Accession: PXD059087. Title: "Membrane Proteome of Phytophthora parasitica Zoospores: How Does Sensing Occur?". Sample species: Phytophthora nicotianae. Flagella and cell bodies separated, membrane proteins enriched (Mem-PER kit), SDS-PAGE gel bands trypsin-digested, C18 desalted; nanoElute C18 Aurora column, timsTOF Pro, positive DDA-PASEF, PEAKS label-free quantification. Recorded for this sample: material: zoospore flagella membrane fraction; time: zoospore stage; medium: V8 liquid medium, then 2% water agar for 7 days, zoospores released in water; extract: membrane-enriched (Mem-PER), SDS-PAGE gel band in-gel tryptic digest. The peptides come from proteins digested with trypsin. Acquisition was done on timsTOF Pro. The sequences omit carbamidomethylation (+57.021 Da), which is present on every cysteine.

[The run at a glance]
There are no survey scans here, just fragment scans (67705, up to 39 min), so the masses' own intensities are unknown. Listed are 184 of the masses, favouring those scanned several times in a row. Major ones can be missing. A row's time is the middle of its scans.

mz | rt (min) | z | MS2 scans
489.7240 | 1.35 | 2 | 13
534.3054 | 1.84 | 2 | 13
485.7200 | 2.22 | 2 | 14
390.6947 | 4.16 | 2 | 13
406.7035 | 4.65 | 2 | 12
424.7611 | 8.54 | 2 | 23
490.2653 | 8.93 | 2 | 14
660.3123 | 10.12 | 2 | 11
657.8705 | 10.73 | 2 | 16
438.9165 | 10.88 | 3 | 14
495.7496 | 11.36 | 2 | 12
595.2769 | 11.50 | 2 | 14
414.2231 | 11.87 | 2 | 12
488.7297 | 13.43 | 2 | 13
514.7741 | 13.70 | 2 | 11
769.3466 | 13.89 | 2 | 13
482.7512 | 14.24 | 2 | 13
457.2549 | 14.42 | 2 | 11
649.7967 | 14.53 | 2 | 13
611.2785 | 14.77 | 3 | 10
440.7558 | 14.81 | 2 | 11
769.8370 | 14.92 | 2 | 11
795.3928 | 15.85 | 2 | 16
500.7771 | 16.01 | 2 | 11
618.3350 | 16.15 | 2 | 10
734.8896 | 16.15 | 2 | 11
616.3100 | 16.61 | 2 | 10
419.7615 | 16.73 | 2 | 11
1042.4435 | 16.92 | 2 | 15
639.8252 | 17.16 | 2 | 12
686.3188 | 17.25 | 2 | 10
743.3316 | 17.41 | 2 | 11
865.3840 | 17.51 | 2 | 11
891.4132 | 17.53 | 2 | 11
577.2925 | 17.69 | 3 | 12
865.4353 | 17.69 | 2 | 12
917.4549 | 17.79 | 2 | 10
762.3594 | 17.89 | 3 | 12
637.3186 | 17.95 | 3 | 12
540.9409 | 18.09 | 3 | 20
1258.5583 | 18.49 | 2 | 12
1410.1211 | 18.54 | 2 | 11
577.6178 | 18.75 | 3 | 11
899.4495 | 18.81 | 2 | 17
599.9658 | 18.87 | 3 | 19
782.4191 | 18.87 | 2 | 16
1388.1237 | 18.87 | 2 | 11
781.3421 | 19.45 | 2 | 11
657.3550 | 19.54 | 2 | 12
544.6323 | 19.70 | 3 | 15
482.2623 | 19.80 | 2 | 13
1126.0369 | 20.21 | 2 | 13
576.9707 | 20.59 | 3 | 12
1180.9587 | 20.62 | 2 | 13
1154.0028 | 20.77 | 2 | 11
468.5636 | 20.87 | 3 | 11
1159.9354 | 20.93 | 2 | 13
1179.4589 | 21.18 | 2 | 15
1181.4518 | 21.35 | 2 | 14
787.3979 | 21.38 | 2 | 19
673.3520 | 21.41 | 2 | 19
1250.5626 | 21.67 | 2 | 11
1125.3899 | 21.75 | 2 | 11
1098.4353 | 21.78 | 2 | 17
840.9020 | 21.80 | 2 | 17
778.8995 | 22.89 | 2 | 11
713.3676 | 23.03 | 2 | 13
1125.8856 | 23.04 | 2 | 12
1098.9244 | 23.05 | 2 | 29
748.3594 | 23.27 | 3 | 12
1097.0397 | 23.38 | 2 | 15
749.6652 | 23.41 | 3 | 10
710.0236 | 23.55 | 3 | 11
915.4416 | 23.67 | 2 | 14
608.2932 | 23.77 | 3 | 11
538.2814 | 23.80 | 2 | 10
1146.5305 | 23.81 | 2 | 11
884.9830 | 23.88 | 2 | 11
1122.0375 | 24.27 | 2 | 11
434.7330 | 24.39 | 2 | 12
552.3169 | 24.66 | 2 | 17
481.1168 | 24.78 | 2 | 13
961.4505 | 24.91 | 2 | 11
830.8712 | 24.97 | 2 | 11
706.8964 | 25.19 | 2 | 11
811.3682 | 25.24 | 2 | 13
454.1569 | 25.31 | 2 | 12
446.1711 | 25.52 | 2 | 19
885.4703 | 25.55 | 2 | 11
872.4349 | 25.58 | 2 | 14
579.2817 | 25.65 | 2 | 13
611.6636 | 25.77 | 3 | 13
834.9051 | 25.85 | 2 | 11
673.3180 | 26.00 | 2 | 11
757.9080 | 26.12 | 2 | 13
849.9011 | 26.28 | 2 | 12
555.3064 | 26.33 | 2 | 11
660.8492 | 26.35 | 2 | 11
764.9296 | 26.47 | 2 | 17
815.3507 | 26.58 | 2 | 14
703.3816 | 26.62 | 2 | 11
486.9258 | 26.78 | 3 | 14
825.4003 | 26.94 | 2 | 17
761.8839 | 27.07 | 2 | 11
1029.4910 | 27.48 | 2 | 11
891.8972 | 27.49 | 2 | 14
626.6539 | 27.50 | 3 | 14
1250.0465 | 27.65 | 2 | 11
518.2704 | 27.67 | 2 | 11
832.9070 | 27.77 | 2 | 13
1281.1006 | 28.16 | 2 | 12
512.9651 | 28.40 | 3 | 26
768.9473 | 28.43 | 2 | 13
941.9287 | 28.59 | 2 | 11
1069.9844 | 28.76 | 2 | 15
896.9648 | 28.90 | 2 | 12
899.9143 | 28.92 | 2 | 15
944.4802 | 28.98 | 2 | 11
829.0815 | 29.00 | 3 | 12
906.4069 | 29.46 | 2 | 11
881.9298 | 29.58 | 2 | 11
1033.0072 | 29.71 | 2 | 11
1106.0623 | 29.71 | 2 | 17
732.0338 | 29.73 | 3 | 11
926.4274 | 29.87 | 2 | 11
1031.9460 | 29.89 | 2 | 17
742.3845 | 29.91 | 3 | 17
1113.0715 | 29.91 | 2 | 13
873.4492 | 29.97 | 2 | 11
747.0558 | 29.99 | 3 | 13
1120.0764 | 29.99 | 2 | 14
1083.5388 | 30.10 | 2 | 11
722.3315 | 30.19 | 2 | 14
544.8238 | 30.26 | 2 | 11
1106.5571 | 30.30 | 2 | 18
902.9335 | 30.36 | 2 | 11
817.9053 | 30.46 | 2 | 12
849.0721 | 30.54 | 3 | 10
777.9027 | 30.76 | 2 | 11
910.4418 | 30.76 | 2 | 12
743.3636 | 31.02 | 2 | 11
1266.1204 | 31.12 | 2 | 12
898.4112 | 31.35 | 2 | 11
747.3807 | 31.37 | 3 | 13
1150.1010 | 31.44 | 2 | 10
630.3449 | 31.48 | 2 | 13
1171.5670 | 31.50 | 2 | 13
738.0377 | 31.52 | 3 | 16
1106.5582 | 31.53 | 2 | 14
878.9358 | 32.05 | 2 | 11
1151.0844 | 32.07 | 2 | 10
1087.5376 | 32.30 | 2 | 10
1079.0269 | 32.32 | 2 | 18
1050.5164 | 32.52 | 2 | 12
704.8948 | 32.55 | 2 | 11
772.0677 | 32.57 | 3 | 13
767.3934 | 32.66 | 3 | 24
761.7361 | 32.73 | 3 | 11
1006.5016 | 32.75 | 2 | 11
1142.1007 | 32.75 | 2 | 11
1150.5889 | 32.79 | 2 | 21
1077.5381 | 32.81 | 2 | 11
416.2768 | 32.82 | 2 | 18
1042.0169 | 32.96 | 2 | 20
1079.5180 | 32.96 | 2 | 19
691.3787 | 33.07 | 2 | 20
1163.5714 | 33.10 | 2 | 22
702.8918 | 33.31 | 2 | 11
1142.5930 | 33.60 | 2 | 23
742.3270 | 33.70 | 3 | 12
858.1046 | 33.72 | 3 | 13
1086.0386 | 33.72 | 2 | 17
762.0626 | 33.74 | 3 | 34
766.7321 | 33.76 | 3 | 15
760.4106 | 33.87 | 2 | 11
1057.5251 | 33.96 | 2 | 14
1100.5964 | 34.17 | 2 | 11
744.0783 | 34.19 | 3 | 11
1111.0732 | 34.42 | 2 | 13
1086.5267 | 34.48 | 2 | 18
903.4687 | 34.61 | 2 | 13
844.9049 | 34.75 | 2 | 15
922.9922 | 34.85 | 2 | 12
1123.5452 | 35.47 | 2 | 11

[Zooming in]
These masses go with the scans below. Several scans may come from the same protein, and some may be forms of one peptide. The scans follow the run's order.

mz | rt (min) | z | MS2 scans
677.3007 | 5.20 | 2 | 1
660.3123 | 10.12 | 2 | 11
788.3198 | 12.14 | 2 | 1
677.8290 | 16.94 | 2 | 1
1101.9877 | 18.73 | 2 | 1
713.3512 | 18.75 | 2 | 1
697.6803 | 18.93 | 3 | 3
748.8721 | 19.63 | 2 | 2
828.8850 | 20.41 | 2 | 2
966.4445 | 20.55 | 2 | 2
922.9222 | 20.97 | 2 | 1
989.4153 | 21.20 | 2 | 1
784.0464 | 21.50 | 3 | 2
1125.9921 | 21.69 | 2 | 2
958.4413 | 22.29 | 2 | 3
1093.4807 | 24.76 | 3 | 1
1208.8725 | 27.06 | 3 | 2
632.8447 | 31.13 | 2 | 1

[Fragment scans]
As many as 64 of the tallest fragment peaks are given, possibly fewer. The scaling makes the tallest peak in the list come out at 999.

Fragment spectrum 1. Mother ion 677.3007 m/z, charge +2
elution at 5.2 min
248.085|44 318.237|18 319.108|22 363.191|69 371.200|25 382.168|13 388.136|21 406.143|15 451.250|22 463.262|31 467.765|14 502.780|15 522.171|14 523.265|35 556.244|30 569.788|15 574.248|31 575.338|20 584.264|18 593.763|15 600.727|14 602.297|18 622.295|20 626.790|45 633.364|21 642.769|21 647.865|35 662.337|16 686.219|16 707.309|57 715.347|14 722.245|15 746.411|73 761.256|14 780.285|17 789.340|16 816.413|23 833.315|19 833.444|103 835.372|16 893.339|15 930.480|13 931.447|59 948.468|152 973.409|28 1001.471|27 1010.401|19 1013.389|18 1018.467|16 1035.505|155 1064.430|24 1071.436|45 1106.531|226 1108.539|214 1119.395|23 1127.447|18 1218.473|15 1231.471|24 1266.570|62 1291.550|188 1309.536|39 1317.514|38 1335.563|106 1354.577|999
Candidates, best first:
1. SCASDSNGIVDTK - 99%
Protein: a variant or close relative of Uncharacterized protein (AM587_10004340, A0A0W8CW84)
Fragment ions:
319.11 b(3)
363.19 y(3)
388.14 b(4)-H2O
406.14 b(4)
575.34 y(5)
722.25 b(7)
746.41 y(7)
761.26 b(8)-H2O
816.41 y(8)-NH3
833.44 y(8)
931.45 y(9)-NH3
948.47 y(9)
973.41 b(10)-H2O
1018.47 y(10)-NH3
1035.51 y(10)
1106.53 y(11)
1266.57 y(12)

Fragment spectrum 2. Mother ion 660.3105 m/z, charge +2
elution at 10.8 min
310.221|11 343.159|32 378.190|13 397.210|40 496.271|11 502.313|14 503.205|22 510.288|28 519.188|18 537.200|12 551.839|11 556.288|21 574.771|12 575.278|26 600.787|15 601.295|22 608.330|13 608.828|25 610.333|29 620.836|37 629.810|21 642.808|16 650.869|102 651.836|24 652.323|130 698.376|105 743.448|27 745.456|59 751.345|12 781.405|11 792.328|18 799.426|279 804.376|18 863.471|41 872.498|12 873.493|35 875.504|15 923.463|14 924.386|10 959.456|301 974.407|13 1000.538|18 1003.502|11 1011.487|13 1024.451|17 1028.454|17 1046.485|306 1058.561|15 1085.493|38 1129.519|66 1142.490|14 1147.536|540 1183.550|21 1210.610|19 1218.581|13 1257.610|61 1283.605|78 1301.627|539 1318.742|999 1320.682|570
Candidates, best first:
1. TATSCTSTLSYK - 99%
Protein: a variant or close relative of Uncharacterized protein (AM587_10004340, A0A0W8CW84)
Fragment ions:
343.16 b(4)-H2O
397.21 y(3)
600.79 y(11)-H2O 2+
698.38 y(6)
781.41 y(7)-H2O
792.33 b(8)-H2O
799.43 y(7)
959.46 y(8)
1046.49 y(9)
1129.52 y(10)-H2O
1147.54 y(10)
1218.58 y(11)

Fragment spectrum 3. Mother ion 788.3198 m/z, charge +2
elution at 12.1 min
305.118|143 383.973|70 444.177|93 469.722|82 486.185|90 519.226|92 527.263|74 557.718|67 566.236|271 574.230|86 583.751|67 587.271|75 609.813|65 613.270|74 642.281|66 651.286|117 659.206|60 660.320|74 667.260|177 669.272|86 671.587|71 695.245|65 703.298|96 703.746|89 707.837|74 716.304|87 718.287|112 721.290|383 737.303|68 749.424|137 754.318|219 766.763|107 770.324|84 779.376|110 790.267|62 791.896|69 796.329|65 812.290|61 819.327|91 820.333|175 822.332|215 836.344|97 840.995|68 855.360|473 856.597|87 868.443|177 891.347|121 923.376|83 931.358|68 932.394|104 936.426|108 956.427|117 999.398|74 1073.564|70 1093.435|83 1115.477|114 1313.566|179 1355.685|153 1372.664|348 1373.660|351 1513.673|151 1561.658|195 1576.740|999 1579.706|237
Candidates, best first:
1. SDASTCVTSTTCTGQ - 60%
Protein: a variant or close relative of Uncharacterized protein (AM587_10004340, A0A0W8CW84), if the peptide is right
Fragment ions:
444.18 b(5)-H2O
566.24 y(5)
667.26 y(6)
721.29 b(7)
754.32 y(7)
822.33 b(8)
855.36 y(8)
891.35 b(9)-H2O
936.43 y(9)-H2O
1093.44 b(11)-H2O

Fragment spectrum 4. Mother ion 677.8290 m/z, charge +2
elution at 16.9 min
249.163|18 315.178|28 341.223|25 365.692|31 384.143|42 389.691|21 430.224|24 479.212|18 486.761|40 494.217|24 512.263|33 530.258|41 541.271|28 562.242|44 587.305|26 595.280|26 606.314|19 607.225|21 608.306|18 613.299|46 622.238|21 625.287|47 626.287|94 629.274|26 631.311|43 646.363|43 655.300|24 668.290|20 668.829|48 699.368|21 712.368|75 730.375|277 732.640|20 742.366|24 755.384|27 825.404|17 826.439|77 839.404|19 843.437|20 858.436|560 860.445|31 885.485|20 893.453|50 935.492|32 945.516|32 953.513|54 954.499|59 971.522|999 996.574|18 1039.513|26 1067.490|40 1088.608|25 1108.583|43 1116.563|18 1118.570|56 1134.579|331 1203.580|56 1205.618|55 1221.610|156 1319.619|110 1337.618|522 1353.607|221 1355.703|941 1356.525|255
Candidates, best first:
1. KADGSATVQLYSD - 99%
Protein: a variant or close relative of Uncharacterized protein (AM587_10004340, A0A0W8CW84)
Fragment ions:
341.22 int VQL
365.69 b(8) 2+
384.14 y(3)
479.21 y(4)-H2O
530.26 b(6)
613.30 b(7)-H2O
625.29 y(5)
631.31 b(7)
668.83 precursor-H2O 2+
712.37 b(8)-H2O
730.38 b(8)
825.40 y(7)
858.44 b(9)
953.51 b(10)-H2O
954.50 b(10)-NH3
971.52 b(10)
1116.56 b(11)-H2O
1134.58 b(11)
1221.61 b(12)

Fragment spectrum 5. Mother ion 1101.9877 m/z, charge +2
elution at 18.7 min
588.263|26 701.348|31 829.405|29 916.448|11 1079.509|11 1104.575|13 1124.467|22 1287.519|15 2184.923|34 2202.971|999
Candidates, best first:
1. SADGSAVIQSYN(+0.98)DATCGTAGTR - 45%
Protein: a variant or close relative of Uncharacterized protein (AM587_10004340, A0A0W8CW84), if the peptide is right
Fragment ions:
588.26 b(7)
701.35 b(8)
829.41 b(9)
916.45 b(10)
1079.51 b(11)
1124.47 y(11)
1287.52 y(12)
2202.97 precursor

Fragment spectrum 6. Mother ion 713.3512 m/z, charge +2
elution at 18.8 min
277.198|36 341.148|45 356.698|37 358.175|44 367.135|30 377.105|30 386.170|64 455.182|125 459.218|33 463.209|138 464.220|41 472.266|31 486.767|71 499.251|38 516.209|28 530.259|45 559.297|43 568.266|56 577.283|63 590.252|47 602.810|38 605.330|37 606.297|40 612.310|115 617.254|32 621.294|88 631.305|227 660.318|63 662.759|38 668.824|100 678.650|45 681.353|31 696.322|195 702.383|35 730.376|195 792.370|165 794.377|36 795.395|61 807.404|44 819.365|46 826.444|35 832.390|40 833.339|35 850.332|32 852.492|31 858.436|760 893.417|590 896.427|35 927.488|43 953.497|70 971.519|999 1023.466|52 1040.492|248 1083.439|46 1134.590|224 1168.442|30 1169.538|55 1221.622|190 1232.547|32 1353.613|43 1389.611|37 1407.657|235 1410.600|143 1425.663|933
Against scan 4, the neutral mass is about 71.04 Da heavier. Shared peaks include scan 4's b(6), b(7), b(8), b(9), b(10), b(11) and b(12). Shifted by that mass: scan 4's y(3) to 455.18 (y(4) here), y(5) to 696.32 (y(6) here).
Candidates, best first:
1. KADGSATVQLYSDA - 99%
Protein: a variant or close relative of Uncharacterized protein (AM587_10004340, A0A0W8CW84)
Fragment ions:
455.18 y(4)
459.22 b(5)
530.26 b(6)
568.27 y(5)
631.31 b(7)
660.32 b(13)-NH3 2+
668.82 b(13) 2+
696.32 y(6)
702.38 a(8)
730.38 b(8)
795.40 y(7)
858.44 b(9)
896.43 y(8)
953.50 b(10)-H2O
971.52 b(10)
1134.59 b(11)
1221.62 b(12)

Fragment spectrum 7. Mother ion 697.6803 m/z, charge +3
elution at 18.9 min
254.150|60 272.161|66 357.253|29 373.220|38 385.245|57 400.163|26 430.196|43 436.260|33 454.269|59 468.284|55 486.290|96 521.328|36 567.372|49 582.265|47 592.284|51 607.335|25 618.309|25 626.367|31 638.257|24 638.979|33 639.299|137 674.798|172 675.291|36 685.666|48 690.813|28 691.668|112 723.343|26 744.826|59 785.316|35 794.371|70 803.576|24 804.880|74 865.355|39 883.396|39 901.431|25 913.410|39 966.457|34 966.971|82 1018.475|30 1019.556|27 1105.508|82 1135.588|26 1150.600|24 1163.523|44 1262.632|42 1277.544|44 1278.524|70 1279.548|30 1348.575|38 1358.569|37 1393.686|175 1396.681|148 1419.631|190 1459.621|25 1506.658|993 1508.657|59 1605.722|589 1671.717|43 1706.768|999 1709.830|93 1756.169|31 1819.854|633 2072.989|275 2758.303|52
Candidates, best first:
1. GTLLTVSAADGSTHACVSDTK - 99%
Protein: a variant or close relative of Uncharacterized protein (AM587_10004340, A0A0W8CW84)
Fragment ions:
254.15 b(3)-H2O
272.16 b(3)
357.25 a(4)
385.25 b(4)
468.28 b(5)-H2O
486.29 b(5)
674.80 y(13) 2+
691.67 precursor-H2O 3+
744.83 y(15)-H2O 2+
794.37 y(16)-H2O 2+
901.43 y(18)-H2O 2+
913.41 b(19)-H2O 2+
966.97 y(19) 2+
1018.48 y(9)
1105.51 y(10)
1277.54 y(12)
1348.58 y(13)
1419.63 y(14)
1506.66 y(15)
1605.72 y(16)
1706.77 y(17)
1819.85 y(18)

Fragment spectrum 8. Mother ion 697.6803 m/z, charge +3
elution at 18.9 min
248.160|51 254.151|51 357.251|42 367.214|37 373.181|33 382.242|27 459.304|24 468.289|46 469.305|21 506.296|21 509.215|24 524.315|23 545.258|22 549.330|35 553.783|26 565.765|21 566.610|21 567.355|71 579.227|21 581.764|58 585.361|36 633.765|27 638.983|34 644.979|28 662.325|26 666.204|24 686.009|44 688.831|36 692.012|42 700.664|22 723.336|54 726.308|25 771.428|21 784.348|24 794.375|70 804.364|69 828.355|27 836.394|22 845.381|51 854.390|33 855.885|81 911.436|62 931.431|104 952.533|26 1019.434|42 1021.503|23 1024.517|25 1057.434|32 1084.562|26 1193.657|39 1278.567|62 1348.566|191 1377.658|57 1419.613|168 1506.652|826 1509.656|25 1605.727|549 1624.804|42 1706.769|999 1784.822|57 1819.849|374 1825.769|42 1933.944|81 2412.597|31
The same precursor as scan 7 and at about the same time. Shared peaks include that scan's y(13), y(14), y(15), y(16), y(17) and y(18).
Candidates, best first:
1. GTLLTVSAADGSTHACVSDTK - 90%
Protein: a variant or close relative of Uncharacterized protein (AM587_10004340, A0A0W8CW84)
Fragment ions:
248.16 y(2)
254.15 b(3)-H2O
468.29 b(5)-H2O
567.36 b(6)-H2O
581.76 y(11) 2+
585.36 b(6)
644.98 y(19) 3+
845.38 y(17)-NH3 2+
1348.57 y(13)
1419.61 y(14)
1506.65 y(15)
1605.73 y(16)
1706.77 y(17)
1819.85 y(18)

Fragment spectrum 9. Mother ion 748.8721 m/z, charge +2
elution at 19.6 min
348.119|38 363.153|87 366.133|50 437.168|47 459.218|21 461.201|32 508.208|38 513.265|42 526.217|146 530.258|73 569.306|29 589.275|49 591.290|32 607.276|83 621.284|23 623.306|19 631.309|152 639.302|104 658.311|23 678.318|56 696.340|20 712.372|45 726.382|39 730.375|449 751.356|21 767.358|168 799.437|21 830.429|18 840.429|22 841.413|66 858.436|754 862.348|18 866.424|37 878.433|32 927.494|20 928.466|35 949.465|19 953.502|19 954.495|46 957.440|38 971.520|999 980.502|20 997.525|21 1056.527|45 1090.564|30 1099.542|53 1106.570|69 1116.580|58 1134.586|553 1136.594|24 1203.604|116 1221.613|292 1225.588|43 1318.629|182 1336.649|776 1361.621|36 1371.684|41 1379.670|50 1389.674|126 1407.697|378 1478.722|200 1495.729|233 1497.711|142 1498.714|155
Against scan 6, this peptide measures about 71.04 Da heavier. The peaks in common include scan 6's b(5), b(6), b(7), b(8), b(9), b(10), b(11) and b(12). Moved by the same mass: that scan's y(4) to 526.22 (y(5) here), y(5) to 639.30 (y(6) here), y(6) to 767.36 (y(7) here), y(7) to 866.42 (y(8) here).
Candidates, best first:
1. KADGSATVQLYSDAA - 99%
Protein: a variant or close relative of Uncharacterized protein (AM587_10004340, A0A0W8CW84)
Fragment ions:
348.12 int YSD-H2O
363.15 y(4)
366.13 int YSD
437.17 int YSDA
459.22 b(5)
508.21 y(5)-H2O
526.22 y(5)
530.26 b(6)
621.28 y(6)-H2O
631.31 b(7)
639.30 y(6)
712.37 b(8)-H2O
730.38 b(8)
767.36 y(7)
840.43 b(9)-H2O
841.41 b(9)-NH3
858.44 b(9)
866.42 y(8)
949.47 y(9)-H2O
953.50 b(10)-H2O
954.50 b(10)-NH3
971.52 b(10)
1116.58 b(11)-H2O
1134.59 b(11)
1203.60 b(12)-H2O
1221.61 b(12)
1318.63 b(13)-H2O
1336.65 b(13)
1389.67 b(14)-H2O
1407.70 b(14)

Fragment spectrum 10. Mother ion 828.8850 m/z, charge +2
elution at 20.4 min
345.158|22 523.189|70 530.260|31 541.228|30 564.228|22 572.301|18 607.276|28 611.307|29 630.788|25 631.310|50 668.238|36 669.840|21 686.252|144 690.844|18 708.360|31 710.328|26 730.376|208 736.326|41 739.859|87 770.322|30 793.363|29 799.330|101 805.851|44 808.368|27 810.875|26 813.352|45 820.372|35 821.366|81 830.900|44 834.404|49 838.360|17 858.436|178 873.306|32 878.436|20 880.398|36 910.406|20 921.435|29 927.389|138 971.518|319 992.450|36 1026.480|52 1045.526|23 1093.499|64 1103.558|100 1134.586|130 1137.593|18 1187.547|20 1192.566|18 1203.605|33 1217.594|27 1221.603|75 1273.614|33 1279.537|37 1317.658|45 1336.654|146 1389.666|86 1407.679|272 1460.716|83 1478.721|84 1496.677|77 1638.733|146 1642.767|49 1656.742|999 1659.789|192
Compared with scan 9, the neutral mass is about 160.03 Da heavier. The peaks in common include scan 9's b(7), b(8), b(9), b(10), b(11), b(12), b(13) and b(14). Moved by the same mass: that scan's y(4) to 523.19 (y(5) here), y(5) to 686.25 (y(6) here), y(6) to 799.33 (y(7) here), y(7) to 927.39 (y(8) here).
Candidates, best first:
1. KADGSATVQLYSDAAC - 99%
Protein: a variant or close relative of Uncharacterized protein (AM587_10004340, A0A0W8CW84)
Fragment ions:
523.19 y(5)
530.26 b(6)
611.31 b(12) 2+
631.31 b(7)
668.24 y(6)-H2O
686.25 y(6)
730.38 b(8)
739.86 b(15) 2+
799.33 y(7)
820.37 precursor-NH3 2+
858.44 b(9)
927.39 y(8)
971.52 b(10)
1134.59 b(11)
1203.61 b(12)-H2O
1221.60 b(12)
1336.65 b(13)
1389.67 b(14)-H2O
1407.68 b(14)
1460.72 b(15)-H2O
1478.72 b(15)

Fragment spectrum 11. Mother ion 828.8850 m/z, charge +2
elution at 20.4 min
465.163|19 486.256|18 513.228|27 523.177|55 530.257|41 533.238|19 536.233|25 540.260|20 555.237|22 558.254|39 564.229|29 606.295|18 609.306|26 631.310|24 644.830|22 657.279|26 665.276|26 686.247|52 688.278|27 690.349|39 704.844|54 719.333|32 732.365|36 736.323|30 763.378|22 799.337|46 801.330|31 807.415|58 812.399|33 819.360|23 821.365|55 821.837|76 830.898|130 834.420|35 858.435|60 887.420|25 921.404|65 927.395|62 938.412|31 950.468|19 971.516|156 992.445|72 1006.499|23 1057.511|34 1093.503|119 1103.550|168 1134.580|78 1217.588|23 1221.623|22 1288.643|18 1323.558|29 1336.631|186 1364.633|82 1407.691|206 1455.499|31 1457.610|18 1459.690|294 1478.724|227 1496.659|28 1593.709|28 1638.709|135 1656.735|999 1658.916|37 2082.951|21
Same precursor as scan 10 and at about the same time. The peaks in common include scan 10's b(12), b(13), b(14), b(15), y(5), y(6), y(7) and y(8).
Candidates, best first:
1. KADGSATVQLYSDAAC - 99%
Protein: a variant or close relative of Uncharacterized protein (AM587_10004340, A0A0W8CW84)
Fragment ions:
486.26 b(10) 2+
513.23 b(6)-NH3
523.18 y(5)
530.26 b(6)
631.31 b(7)
686.25 y(6)
799.34 y(7)
858.44 b(9)
927.40 y(8)
971.52 b(10)
1134.58 b(11)
1221.62 b(12)
1336.63 b(13)
1407.69 b(14)
1457.61 y(14)
1478.72 b(15)

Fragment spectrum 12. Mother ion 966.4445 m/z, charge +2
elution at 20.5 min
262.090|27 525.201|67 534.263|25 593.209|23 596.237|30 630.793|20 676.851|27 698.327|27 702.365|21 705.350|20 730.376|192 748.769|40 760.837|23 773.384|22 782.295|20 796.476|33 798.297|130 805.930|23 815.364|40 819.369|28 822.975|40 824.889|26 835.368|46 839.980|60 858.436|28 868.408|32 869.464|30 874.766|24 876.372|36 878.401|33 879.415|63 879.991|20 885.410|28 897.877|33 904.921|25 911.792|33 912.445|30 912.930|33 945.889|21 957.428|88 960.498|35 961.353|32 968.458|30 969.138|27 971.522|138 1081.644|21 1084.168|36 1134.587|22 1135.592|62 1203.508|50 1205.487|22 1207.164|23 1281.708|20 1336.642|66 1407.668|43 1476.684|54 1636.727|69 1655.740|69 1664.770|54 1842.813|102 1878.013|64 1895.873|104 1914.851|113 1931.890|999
Relative to scan 6, the neutral mass is about 506.19 Da heavier. Recurring here: scan 6's b(8), b(9), b(10) and b(11). Moved by the same mass: that scan's y(4) to 961.35 (y(9) here).
Candidates, best first:
1. KADGSATVQLYSDASCTSA - 90%
Protein: a variant or close relative of Uncharacterized protein (AM587_10004340, A0A0W8CW84)
Fragment ions:
525.20 y(5)
596.24 y(6)
730.38 b(8)
798.30 y(8)
819.37 b(16)-NH3 2+
858.44 b(9)
878.40 b(17) 2+
957.43 precursor-H2O 2+
961.35 y(9)
971.52 b(10)
1134.59 b(11)
1336.64 b(13)
1407.67 b(14)
1636.73 b(16)-H2O
1842.81 b(18)

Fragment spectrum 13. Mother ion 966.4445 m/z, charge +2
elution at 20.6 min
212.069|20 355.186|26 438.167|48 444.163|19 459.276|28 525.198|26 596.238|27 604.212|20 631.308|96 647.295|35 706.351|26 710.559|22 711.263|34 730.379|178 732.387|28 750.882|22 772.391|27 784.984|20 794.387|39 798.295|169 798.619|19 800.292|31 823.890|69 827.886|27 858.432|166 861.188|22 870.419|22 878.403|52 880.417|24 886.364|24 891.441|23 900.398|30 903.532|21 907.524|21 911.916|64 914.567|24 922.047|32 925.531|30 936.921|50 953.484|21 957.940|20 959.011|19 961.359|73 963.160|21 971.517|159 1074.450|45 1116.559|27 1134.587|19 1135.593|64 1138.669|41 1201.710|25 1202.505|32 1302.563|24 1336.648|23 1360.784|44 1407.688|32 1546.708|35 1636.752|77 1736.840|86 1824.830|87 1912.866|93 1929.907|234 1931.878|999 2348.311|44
The same precursor as scan 12 and at about the same time. The peaks in common include scan 12's b(11), b(13), b(14), b(17) 2+, y(5), y(6), y(8) and y(9).
Candidates, best first:
1. KADGSATVQLYSDASCTSA - 99%
Protein: a variant or close relative of Uncharacterized protein (AM587_10004340, A0A0W8CW84)
Fragment ions:
438.17 y(4)
525.20 y(5)
596.24 y(6)
631.31 b(7)
711.26 y(7)
730.38 b(8)
798.30 y(8)
827.89 b(16) 2+
858.43 b(9)
878.40 b(17) 2+
957.94 precursor-NH3 2+
961.36 y(9)
971.52 b(10)
1074.45 y(10)
1116.56 b(11)-H2O
1134.59 b(11)
1202.51 y(11)
1336.65 b(13)
1407.69 b(14)
1636.75 b(16)-H2O
1824.83 b(18)-H2O
1931.88 precursor

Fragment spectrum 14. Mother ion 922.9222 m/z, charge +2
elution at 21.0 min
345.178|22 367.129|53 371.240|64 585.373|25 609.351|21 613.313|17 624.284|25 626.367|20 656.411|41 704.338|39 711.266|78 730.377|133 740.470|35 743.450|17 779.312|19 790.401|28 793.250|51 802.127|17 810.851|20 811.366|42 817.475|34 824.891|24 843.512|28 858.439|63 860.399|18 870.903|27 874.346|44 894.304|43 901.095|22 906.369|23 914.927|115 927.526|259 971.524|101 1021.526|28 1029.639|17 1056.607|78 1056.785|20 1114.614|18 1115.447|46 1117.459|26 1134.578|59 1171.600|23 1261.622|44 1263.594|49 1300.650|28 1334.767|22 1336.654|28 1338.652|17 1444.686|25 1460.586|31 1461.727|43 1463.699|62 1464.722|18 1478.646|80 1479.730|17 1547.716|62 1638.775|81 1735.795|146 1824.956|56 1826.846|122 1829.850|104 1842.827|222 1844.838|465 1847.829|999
Relative to scan 10, the neutral mass is about 188.07 Da heavier. Recurring here: scan 10's b(8), b(9), b(10), b(11) and b(13). Moved by the same mass: that scan's y(5) to 711.27 (y(7) here), y(6) to 874.35 (y(8) here), y(8) to 1115.45 (y(10) here).
Candidates, best first:
1. KADGSATVQLYSDAACTS - 90%
Protein: a variant or close relative of Uncharacterized protein (AM587_10004340, A0A0W8CW84)
Fragment ions:
367.13 y(3)
704.34 b(14) 2+
711.27 y(7)
730.38 b(8)
811.37 b(16)-NH3 2+
858.44 b(9)
874.35 y(8)
971.52 b(10)
1115.45 y(10)
1134.58 b(11)
1336.65 b(13)
1638.78 b(16)
1844.84 precursor

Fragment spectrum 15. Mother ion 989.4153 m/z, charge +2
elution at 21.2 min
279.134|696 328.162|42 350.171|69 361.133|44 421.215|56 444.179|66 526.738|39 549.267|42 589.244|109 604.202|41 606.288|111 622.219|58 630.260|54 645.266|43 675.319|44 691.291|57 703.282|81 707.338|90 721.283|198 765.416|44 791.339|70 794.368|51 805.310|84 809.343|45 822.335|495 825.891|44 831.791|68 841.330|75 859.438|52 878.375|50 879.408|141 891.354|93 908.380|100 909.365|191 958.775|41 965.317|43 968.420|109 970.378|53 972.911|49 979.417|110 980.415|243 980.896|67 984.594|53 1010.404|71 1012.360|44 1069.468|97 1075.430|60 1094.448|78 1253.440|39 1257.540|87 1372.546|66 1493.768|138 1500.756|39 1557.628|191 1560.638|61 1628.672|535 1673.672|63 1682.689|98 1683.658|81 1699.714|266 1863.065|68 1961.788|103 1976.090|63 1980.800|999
Candidates, best first:
1. SDASTCVTSTTCTGQAAPY - 99%
Protein: a variant or close relative of Uncharacterized protein (AM587_10004340, A0A0W8CW84)
Fragment ions:
279.13 y(2)
328.16 int GQAA
350.17 y(3)
361.13 b(4)
421.22 y(4)
444.18 b(5)-H2O
549.27 y(5)
604.20 b(6)-H2O
606.29 y(6)
622.22 b(6)
703.28 b(7)-H2O
707.34 y(7)
721.28 b(7)
822.34 b(8)
891.35 b(9)-H2O
909.37 b(9)
968.42 y(9)
980.42 precursor-H2O 2+
980.90 precursor-NH3 2+
1010.40 b(10)
1069.47 y(10)
1257.54 y(12)
1372.55 b(13)
1557.63 b(15)
1628.67 b(16)
1682.69 b(17)-NH3
1699.71 b(17)

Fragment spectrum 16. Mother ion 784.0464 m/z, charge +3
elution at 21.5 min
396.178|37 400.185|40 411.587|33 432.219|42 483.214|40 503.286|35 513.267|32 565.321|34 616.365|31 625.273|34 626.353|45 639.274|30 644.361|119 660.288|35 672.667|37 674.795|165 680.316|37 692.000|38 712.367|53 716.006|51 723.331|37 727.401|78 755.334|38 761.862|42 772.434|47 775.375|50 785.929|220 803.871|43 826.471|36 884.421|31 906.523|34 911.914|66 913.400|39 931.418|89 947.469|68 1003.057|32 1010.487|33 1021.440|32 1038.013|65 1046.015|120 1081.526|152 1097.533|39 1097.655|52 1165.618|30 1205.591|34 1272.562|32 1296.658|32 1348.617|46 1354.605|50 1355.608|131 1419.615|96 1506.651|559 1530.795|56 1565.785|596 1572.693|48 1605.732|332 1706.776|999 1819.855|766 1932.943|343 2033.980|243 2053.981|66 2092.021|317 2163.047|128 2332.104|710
Relative to scan 7, the neutral mass is about 259.10 Da heavier. Shared peaks include scan 7's y(13) 2+, y(14), y(15), y(16), y(17) and y(18).
Candidates, best first:
1. TSAGTLLTVSAADGSTHACVSDTK - 90%
Protein: a variant or close relative of Uncharacterized protein (AM587_10004340, A0A0W8CW84)
Fragment ions:
400.19 b(5)-H2O
513.27 b(6)-H2O
616.37 a(7)
626.35 b(7)-H2O
639.27 y(12) 2+
644.36 b(7)
674.80 y(13) 2+
727.40 b(8)-H2O
826.47 b(9)-H2O
1046.02 y(21) 2+
1081.53 y(22) 2+
1419.62 y(14)
1506.65 y(15)
1605.73 y(16)
1706.78 y(17)
1819.86 y(18)
1932.94 y(19)
2033.98 y(20)

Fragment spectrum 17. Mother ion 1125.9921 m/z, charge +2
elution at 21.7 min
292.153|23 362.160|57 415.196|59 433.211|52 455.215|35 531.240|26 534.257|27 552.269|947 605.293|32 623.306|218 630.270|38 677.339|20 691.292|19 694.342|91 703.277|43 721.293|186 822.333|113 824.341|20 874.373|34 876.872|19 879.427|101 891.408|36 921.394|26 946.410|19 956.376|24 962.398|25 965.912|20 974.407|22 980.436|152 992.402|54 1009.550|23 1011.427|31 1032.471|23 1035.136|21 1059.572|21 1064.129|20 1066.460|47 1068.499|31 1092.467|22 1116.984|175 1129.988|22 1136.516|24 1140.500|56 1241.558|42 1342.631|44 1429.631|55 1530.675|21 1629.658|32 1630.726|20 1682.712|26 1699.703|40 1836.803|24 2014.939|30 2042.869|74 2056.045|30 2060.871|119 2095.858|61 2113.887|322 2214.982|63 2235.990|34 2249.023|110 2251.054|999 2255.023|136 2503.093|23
Relative to scan 15, the neutral mass is about 273.15 Da heavier. Shared peaks include scan 15's b(7), b(8) and b(17). Shifted by that mass: scan 15's y(6) to 879.43 (y(9) here), y(9) to 1241.56 (y(12) here), y(12) to 1530.68 (y(15) here).
Candidates, best first:
1. SDASTCVTSTTCTGQAAPYTAT - 99%
Protein: a variant or close relative of Uncharacterized protein (AM587_10004340, A0A0W8CW84)
Fragment ions:
292.15 y(3)
433.21 int APYT
455.22 y(4)
534.26 y(5)-H2O
552.27 y(5)
605.29 y(6)-H2O
623.31 y(6)
694.34 y(7)
703.28 b(7)-H2O
721.29 b(7)
822.33 b(8)
879.43 y(9)
992.40 b(10)-H2O
1116.98 precursor-H2O 2+
1140.50 y(11)
1241.56 y(12)
1429.63 y(14)
1530.68 y(15)
1699.70 b(17)
2042.87 b(20)-H2O
2060.87 b(20)
2113.89 b(21)-H2O

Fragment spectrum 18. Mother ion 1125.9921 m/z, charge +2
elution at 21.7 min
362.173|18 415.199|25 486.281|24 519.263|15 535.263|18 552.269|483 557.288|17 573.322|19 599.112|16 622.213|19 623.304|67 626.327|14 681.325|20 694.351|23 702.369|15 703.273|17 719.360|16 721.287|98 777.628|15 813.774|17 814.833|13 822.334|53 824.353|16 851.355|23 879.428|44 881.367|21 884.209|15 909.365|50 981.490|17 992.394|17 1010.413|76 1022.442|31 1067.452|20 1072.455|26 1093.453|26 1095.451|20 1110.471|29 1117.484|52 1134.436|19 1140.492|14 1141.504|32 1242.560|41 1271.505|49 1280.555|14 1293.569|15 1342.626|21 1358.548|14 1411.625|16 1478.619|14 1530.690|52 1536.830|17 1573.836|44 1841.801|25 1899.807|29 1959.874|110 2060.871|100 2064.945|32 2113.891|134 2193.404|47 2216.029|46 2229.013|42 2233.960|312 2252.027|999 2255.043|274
Same precursor as scan 17 and at about the same time. The peaks in common include that scan's b(8), b(20), y(5), y(6), y(7), y(9), y(11) and y(15).
Candidates, best first:
1. SDASTCVTSTTCTGQAAPYTAT - 99%
Protein: a variant or close relative of Uncharacterized protein (AM587_10004340, A0A0W8CW84)
Fragment ions:
362.17 int PYT
552.27 y(5)
622.21 b(6)
623.30 y(6)
694.35 y(7)
703.27 b(7)-H2O
721.29 b(7)
822.33 b(8)
879.43 y(9)
881.37 a(9)
909.37 b(9)
992.39 b(10)-H2O
1010.41 b(10)
1093.45 b(11)-H2O
1117.48 precursor-NH3 2+
1140.49 y(11)
1271.51 b(12)
1342.63 y(13)
1411.63 y(14)-H2O
1530.69 y(15)
1959.87 y(19)-H2O
2060.87 b(20)
2113.89 b(21)-H2O

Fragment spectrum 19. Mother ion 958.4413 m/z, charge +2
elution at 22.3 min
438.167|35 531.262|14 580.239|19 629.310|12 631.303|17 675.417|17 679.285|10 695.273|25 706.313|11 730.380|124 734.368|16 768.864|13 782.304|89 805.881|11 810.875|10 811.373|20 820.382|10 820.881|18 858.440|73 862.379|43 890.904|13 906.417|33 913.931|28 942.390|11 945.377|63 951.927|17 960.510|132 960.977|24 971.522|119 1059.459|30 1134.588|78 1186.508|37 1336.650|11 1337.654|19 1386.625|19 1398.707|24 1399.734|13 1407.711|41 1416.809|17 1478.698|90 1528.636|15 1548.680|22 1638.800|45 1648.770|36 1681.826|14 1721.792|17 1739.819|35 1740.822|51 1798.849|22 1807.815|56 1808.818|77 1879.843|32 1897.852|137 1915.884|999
Relative to scan 14, the neutral mass is about 71.04 Da heavier. Shared peaks include that scan's b(8), b(9), b(10), b(11) and b(13). Moved by the same mass: scan 14's y(3) to 438.17 (y(4) here), y(7) to 782.30 (y(8) here), y(8) to 945.38 (y(9) here), y(10) to 1186.51 (y(11) here).
Candidates, best first:
1. KADGSATVQLYSDAACTSA - 99%
Protein: a variant or close relative of Uncharacterized protein (AM587_10004340, A0A0W8CW84)
Fragment ions:
438.17 y(4)
580.24 y(6)
631.30 b(7)
695.27 y(7)
730.38 b(8)
782.30 y(8)
810.88 b(16)-H2O 2+
811.37 b(16)-NH3 2+
858.44 b(9)
913.93 b(18) 2+
945.38 y(9)
971.52 b(10)
1134.59 b(11)
1186.51 y(11)
1336.65 b(13)
1386.63 y(13)
1407.71 b(14)
1478.70 b(15)
1721.79 b(17)-H2O
1739.82 b(17)
1740.82 b(17) 13C
1808.82 b(18)-H2O
1915.88 precursor

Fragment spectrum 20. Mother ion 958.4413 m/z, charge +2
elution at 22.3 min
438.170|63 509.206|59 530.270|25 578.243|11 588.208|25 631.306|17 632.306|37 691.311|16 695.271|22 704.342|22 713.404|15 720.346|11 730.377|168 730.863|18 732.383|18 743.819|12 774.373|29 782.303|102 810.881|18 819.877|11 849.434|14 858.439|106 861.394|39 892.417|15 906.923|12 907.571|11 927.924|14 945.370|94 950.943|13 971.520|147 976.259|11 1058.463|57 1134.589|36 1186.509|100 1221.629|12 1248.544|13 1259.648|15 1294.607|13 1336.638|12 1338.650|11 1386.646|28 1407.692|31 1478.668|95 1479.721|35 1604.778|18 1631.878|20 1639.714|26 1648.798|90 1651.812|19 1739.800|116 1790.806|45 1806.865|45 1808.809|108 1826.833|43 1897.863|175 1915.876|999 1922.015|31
Same precursor as scan 19 and at about the same time. Shared peaks include scan 19's b(14), b(17), y(4), y(7), y(8), y(9), y(11) and y(13).
Candidates, best first:
1. KADGSATVQLYSDAACTSA - 99%
Protein: a variant or close relative of Uncharacterized protein (AM587_10004340, A0A0W8CW84)
Fragment ions:
438.17 y(4)
509.21 y(5)
530.27 b(6)
631.31 b(7)
695.27 y(7)
704.34 b(14) 2+
730.38 b(8)
730.86 b(15)-H2O 2+
782.30 y(8)
810.88 b(16)-H2O 2+
819.88 b(16) 2+
858.44 b(9)
861.39 b(17)-H2O 2+
945.37 y(9)
971.52 b(10)
1058.46 y(10)
1134.59 b(11)
1186.51 y(11)
1221.63 b(12)
1336.64 b(13)
1386.65 y(13)
1407.69 b(14)
1739.80 b(17)
1808.81 b(18)-H2O
1826.83 b(18)
1915.88 precursor

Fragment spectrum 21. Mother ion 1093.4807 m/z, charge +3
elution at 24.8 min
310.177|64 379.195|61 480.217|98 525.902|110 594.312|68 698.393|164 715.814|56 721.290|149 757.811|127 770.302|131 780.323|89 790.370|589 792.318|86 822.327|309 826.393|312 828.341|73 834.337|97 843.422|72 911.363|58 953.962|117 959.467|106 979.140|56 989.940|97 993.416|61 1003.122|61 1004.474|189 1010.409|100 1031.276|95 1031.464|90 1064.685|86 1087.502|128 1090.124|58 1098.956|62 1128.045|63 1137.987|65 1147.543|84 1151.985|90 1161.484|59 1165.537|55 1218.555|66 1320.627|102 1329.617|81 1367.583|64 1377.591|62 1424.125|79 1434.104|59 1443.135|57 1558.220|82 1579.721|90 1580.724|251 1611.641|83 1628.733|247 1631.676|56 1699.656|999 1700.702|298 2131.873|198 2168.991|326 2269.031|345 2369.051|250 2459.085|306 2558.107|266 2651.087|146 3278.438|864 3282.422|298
Relative to scan 17, the neutral mass is about 1027.45 Da heavier. Shared peaks include that scan's b(7) and b(8). Moved by the same mass: that scan's y(5) to 1579.72 (y(14) here), y(12) to 2269.03 (y(21) here), y(15) to 2558.11 (y(24) here).
Candidates, best first:
1. SDASTCVTSTTCTGQAAPYTATSCTSTLSYK - 90%
Protein: a variant or close relative of Uncharacterized protein (AM587_10004340, A0A0W8CW84)
Fragment ions:
310.18 y(2)
379.20 y(3)-H2O
594.31 y(5)-NH3
721.29 b(7)
790.37 y(14) 2+
822.33 b(8)
953.96 y(18) 2+
959.47 y(8)
1004.47 y(19) 2+
1010.41 b(10)
1147.54 y(10)
1218.56 y(11)
1579.72 y(14)
1611.64 b(16)-NH3
1699.66 b(17)
2131.87 b(21)
2269.03 y(21)
2558.11 y(24)
2651.09 b(26)-NH3

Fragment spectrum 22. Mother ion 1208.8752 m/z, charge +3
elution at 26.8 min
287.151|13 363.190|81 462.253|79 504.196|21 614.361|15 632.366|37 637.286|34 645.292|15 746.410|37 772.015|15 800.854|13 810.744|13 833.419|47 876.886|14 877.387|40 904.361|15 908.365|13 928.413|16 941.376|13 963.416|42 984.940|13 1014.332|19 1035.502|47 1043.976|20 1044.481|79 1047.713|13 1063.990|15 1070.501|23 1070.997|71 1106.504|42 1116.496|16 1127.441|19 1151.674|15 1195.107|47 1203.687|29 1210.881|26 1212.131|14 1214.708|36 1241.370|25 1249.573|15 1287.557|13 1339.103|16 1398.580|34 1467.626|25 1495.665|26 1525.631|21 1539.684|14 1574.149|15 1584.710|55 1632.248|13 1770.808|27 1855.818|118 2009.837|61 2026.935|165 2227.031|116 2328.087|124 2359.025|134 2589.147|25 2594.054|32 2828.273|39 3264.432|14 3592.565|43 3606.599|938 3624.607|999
Relative to scan 1, this peptide measures about 2271.02 Da heavier. The peaks in common include that scan's y(3), y(7) and y(10).
Candidates, best first:
1. TYTDGVCGSGEAVTTVTASQTANSCASDSNGIVDTK - 90%
Protein: a variant or close relative of Uncharacterized protein (AM587_10004340, A0A0W8CW84)
Fragment ions:
363.19 y(3)
462.25 y(4)
614.36 y(6)-H2O
632.37 y(6)
637.29 b(6)
746.41 y(7)
941.38 b(9)
963.42 y(19) 2+
1035.50 y(10)
1127.44 b(11)
1249.57 y(25) 2+
1398.58 b(14)
1467.63 y(14)
1770.81 b(18)
2009.84 y(20)-NH3
2026.94 y(20)
2227.03 y(22)
2328.09 y(23)
2359.03 b(24)
2828.27 y(29)
3624.61 precursor

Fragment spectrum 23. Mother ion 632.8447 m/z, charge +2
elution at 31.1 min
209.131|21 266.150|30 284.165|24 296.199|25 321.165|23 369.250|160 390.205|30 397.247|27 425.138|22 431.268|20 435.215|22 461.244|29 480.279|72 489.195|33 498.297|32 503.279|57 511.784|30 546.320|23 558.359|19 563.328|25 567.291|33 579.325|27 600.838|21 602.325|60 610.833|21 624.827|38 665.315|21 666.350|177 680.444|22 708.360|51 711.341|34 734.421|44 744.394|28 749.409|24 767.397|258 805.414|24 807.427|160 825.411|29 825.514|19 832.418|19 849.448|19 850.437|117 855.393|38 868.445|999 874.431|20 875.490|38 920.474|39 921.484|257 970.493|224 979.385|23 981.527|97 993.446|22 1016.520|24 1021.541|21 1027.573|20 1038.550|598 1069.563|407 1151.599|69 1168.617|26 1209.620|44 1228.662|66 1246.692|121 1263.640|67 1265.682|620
Candidates, best first:
1. LT(-18.01)SITTYLADGK - 55%
2. LTS(-18.01)ITTYLADGK - 35%
The fragments leave the site open.
Protein: a variant or close relative of Uncharacterized protein (AM587_10004340, A0A0W8CW84)
Fragment ions, assuming the first:
266.15 b(3)-H2O
284.17 b(3)
369.25 a(4)
390.21 y(4)
397.25 b(4)
480.28 b(5)-H2O
498.30 b(5)
503.28 y(5)
567.29 y(11)-H2O 2+
666.35 y(6)
744.39 b(7)-H2O
767.40 y(7)
850.44 y(8)-H2O
868.45 y(8)
875.49 b(8)
981.53 y(9)
1151.60 y(11)

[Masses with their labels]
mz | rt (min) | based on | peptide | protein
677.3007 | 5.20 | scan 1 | SCASDSNGIVDTK | a variant or close relative of Uncharacterized protein (A0A0W8CW84)
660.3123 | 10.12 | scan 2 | TATSCTSTLSYK | a variant or close relative of Uncharacterized protein (A0A0W8CW84)
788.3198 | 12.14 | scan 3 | SDASTCVTSTTCTGQ (uncertain) | a variant or close relative of Uncharacterized protein (A0A0W8CW84), if the peptide is right
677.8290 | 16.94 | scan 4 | KADGSATVQLYSD | a variant or close relative of Uncharacterized protein (A0A0W8CW84)
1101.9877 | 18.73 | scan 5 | SADGSAVIQSYN(+0.98)DATCGTAGTR (only a guess) | a variant or close relative of Uncharacterized protein (A0A0W8CW84), if the peptide is right
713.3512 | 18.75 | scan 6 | KADGSATVQLYSDA | a variant or close relative of Uncharacterized protein (A0A0W8CW84)
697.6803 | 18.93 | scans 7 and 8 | GTLLTVSAADGSTHACVSDTK | a variant or close relative of Uncharacterized protein (A0A0W8CW84)
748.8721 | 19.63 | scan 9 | KADGSATVQLYSDAA | a variant or close relative of Uncharacterized protein (A0A0W8CW84)
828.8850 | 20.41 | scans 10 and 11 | KADGSATVQLYSDAAC | a variant or close relative of Uncharacterized protein (A0A0W8CW84)
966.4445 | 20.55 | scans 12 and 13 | KADGSATVQLYSDASCTSA | a variant or close relative of Uncharacterized protein (A0A0W8CW84)
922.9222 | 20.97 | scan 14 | KADGSATVQLYSDAACTS | a variant or close relative of Uncharacterized protein (A0A0W8CW84)
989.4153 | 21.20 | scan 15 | SDASTCVTSTTCTGQAAPY | a variant or close relative of Uncharacterized protein (A0A0W8CW84)
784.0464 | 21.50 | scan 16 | TSAGTLLTVSAADGSTHACVSDTK | a variant or close relative of Uncharacterized protein (A0A0W8CW84)
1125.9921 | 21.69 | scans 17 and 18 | SDASTCVTSTTCTGQAAPYTAT | a variant or close relative of Uncharacterized protein (A0A0W8CW84)
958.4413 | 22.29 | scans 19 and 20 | KADGSATVQLYSDAACTSA | a variant or close relative of Uncharacterized protein (A0A0W8CW84)
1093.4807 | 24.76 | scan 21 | SDASTCVTSTTCTGQAAPYTATSCTSTLSYK | a variant or close relative of Uncharacterized protein (A0A0W8CW84)
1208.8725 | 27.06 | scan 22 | TYTDGVCGSGEAVTTVTASQTANSCASDSNGIVDTK | a variant or close relative of Uncharacterized protein (A0A0W8CW84)
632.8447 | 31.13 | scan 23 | LT(-18.01)SITTYLADGK (site uncertain) | a variant or close relative of Uncharacterized protein (A0A0W8CW84)

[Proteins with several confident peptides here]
- Scans 1, 2, 4, 6, 7, 8, 9, 10, 11, 12, 13, 14, 15, 16, 17, 18, 19, 20, 21, 22 and 23: 16 peptides of Uncharacterized protein (AM587_10004340, A0A0W8CW84) or of its close relatives. Scans 3 and 5 may belong here too.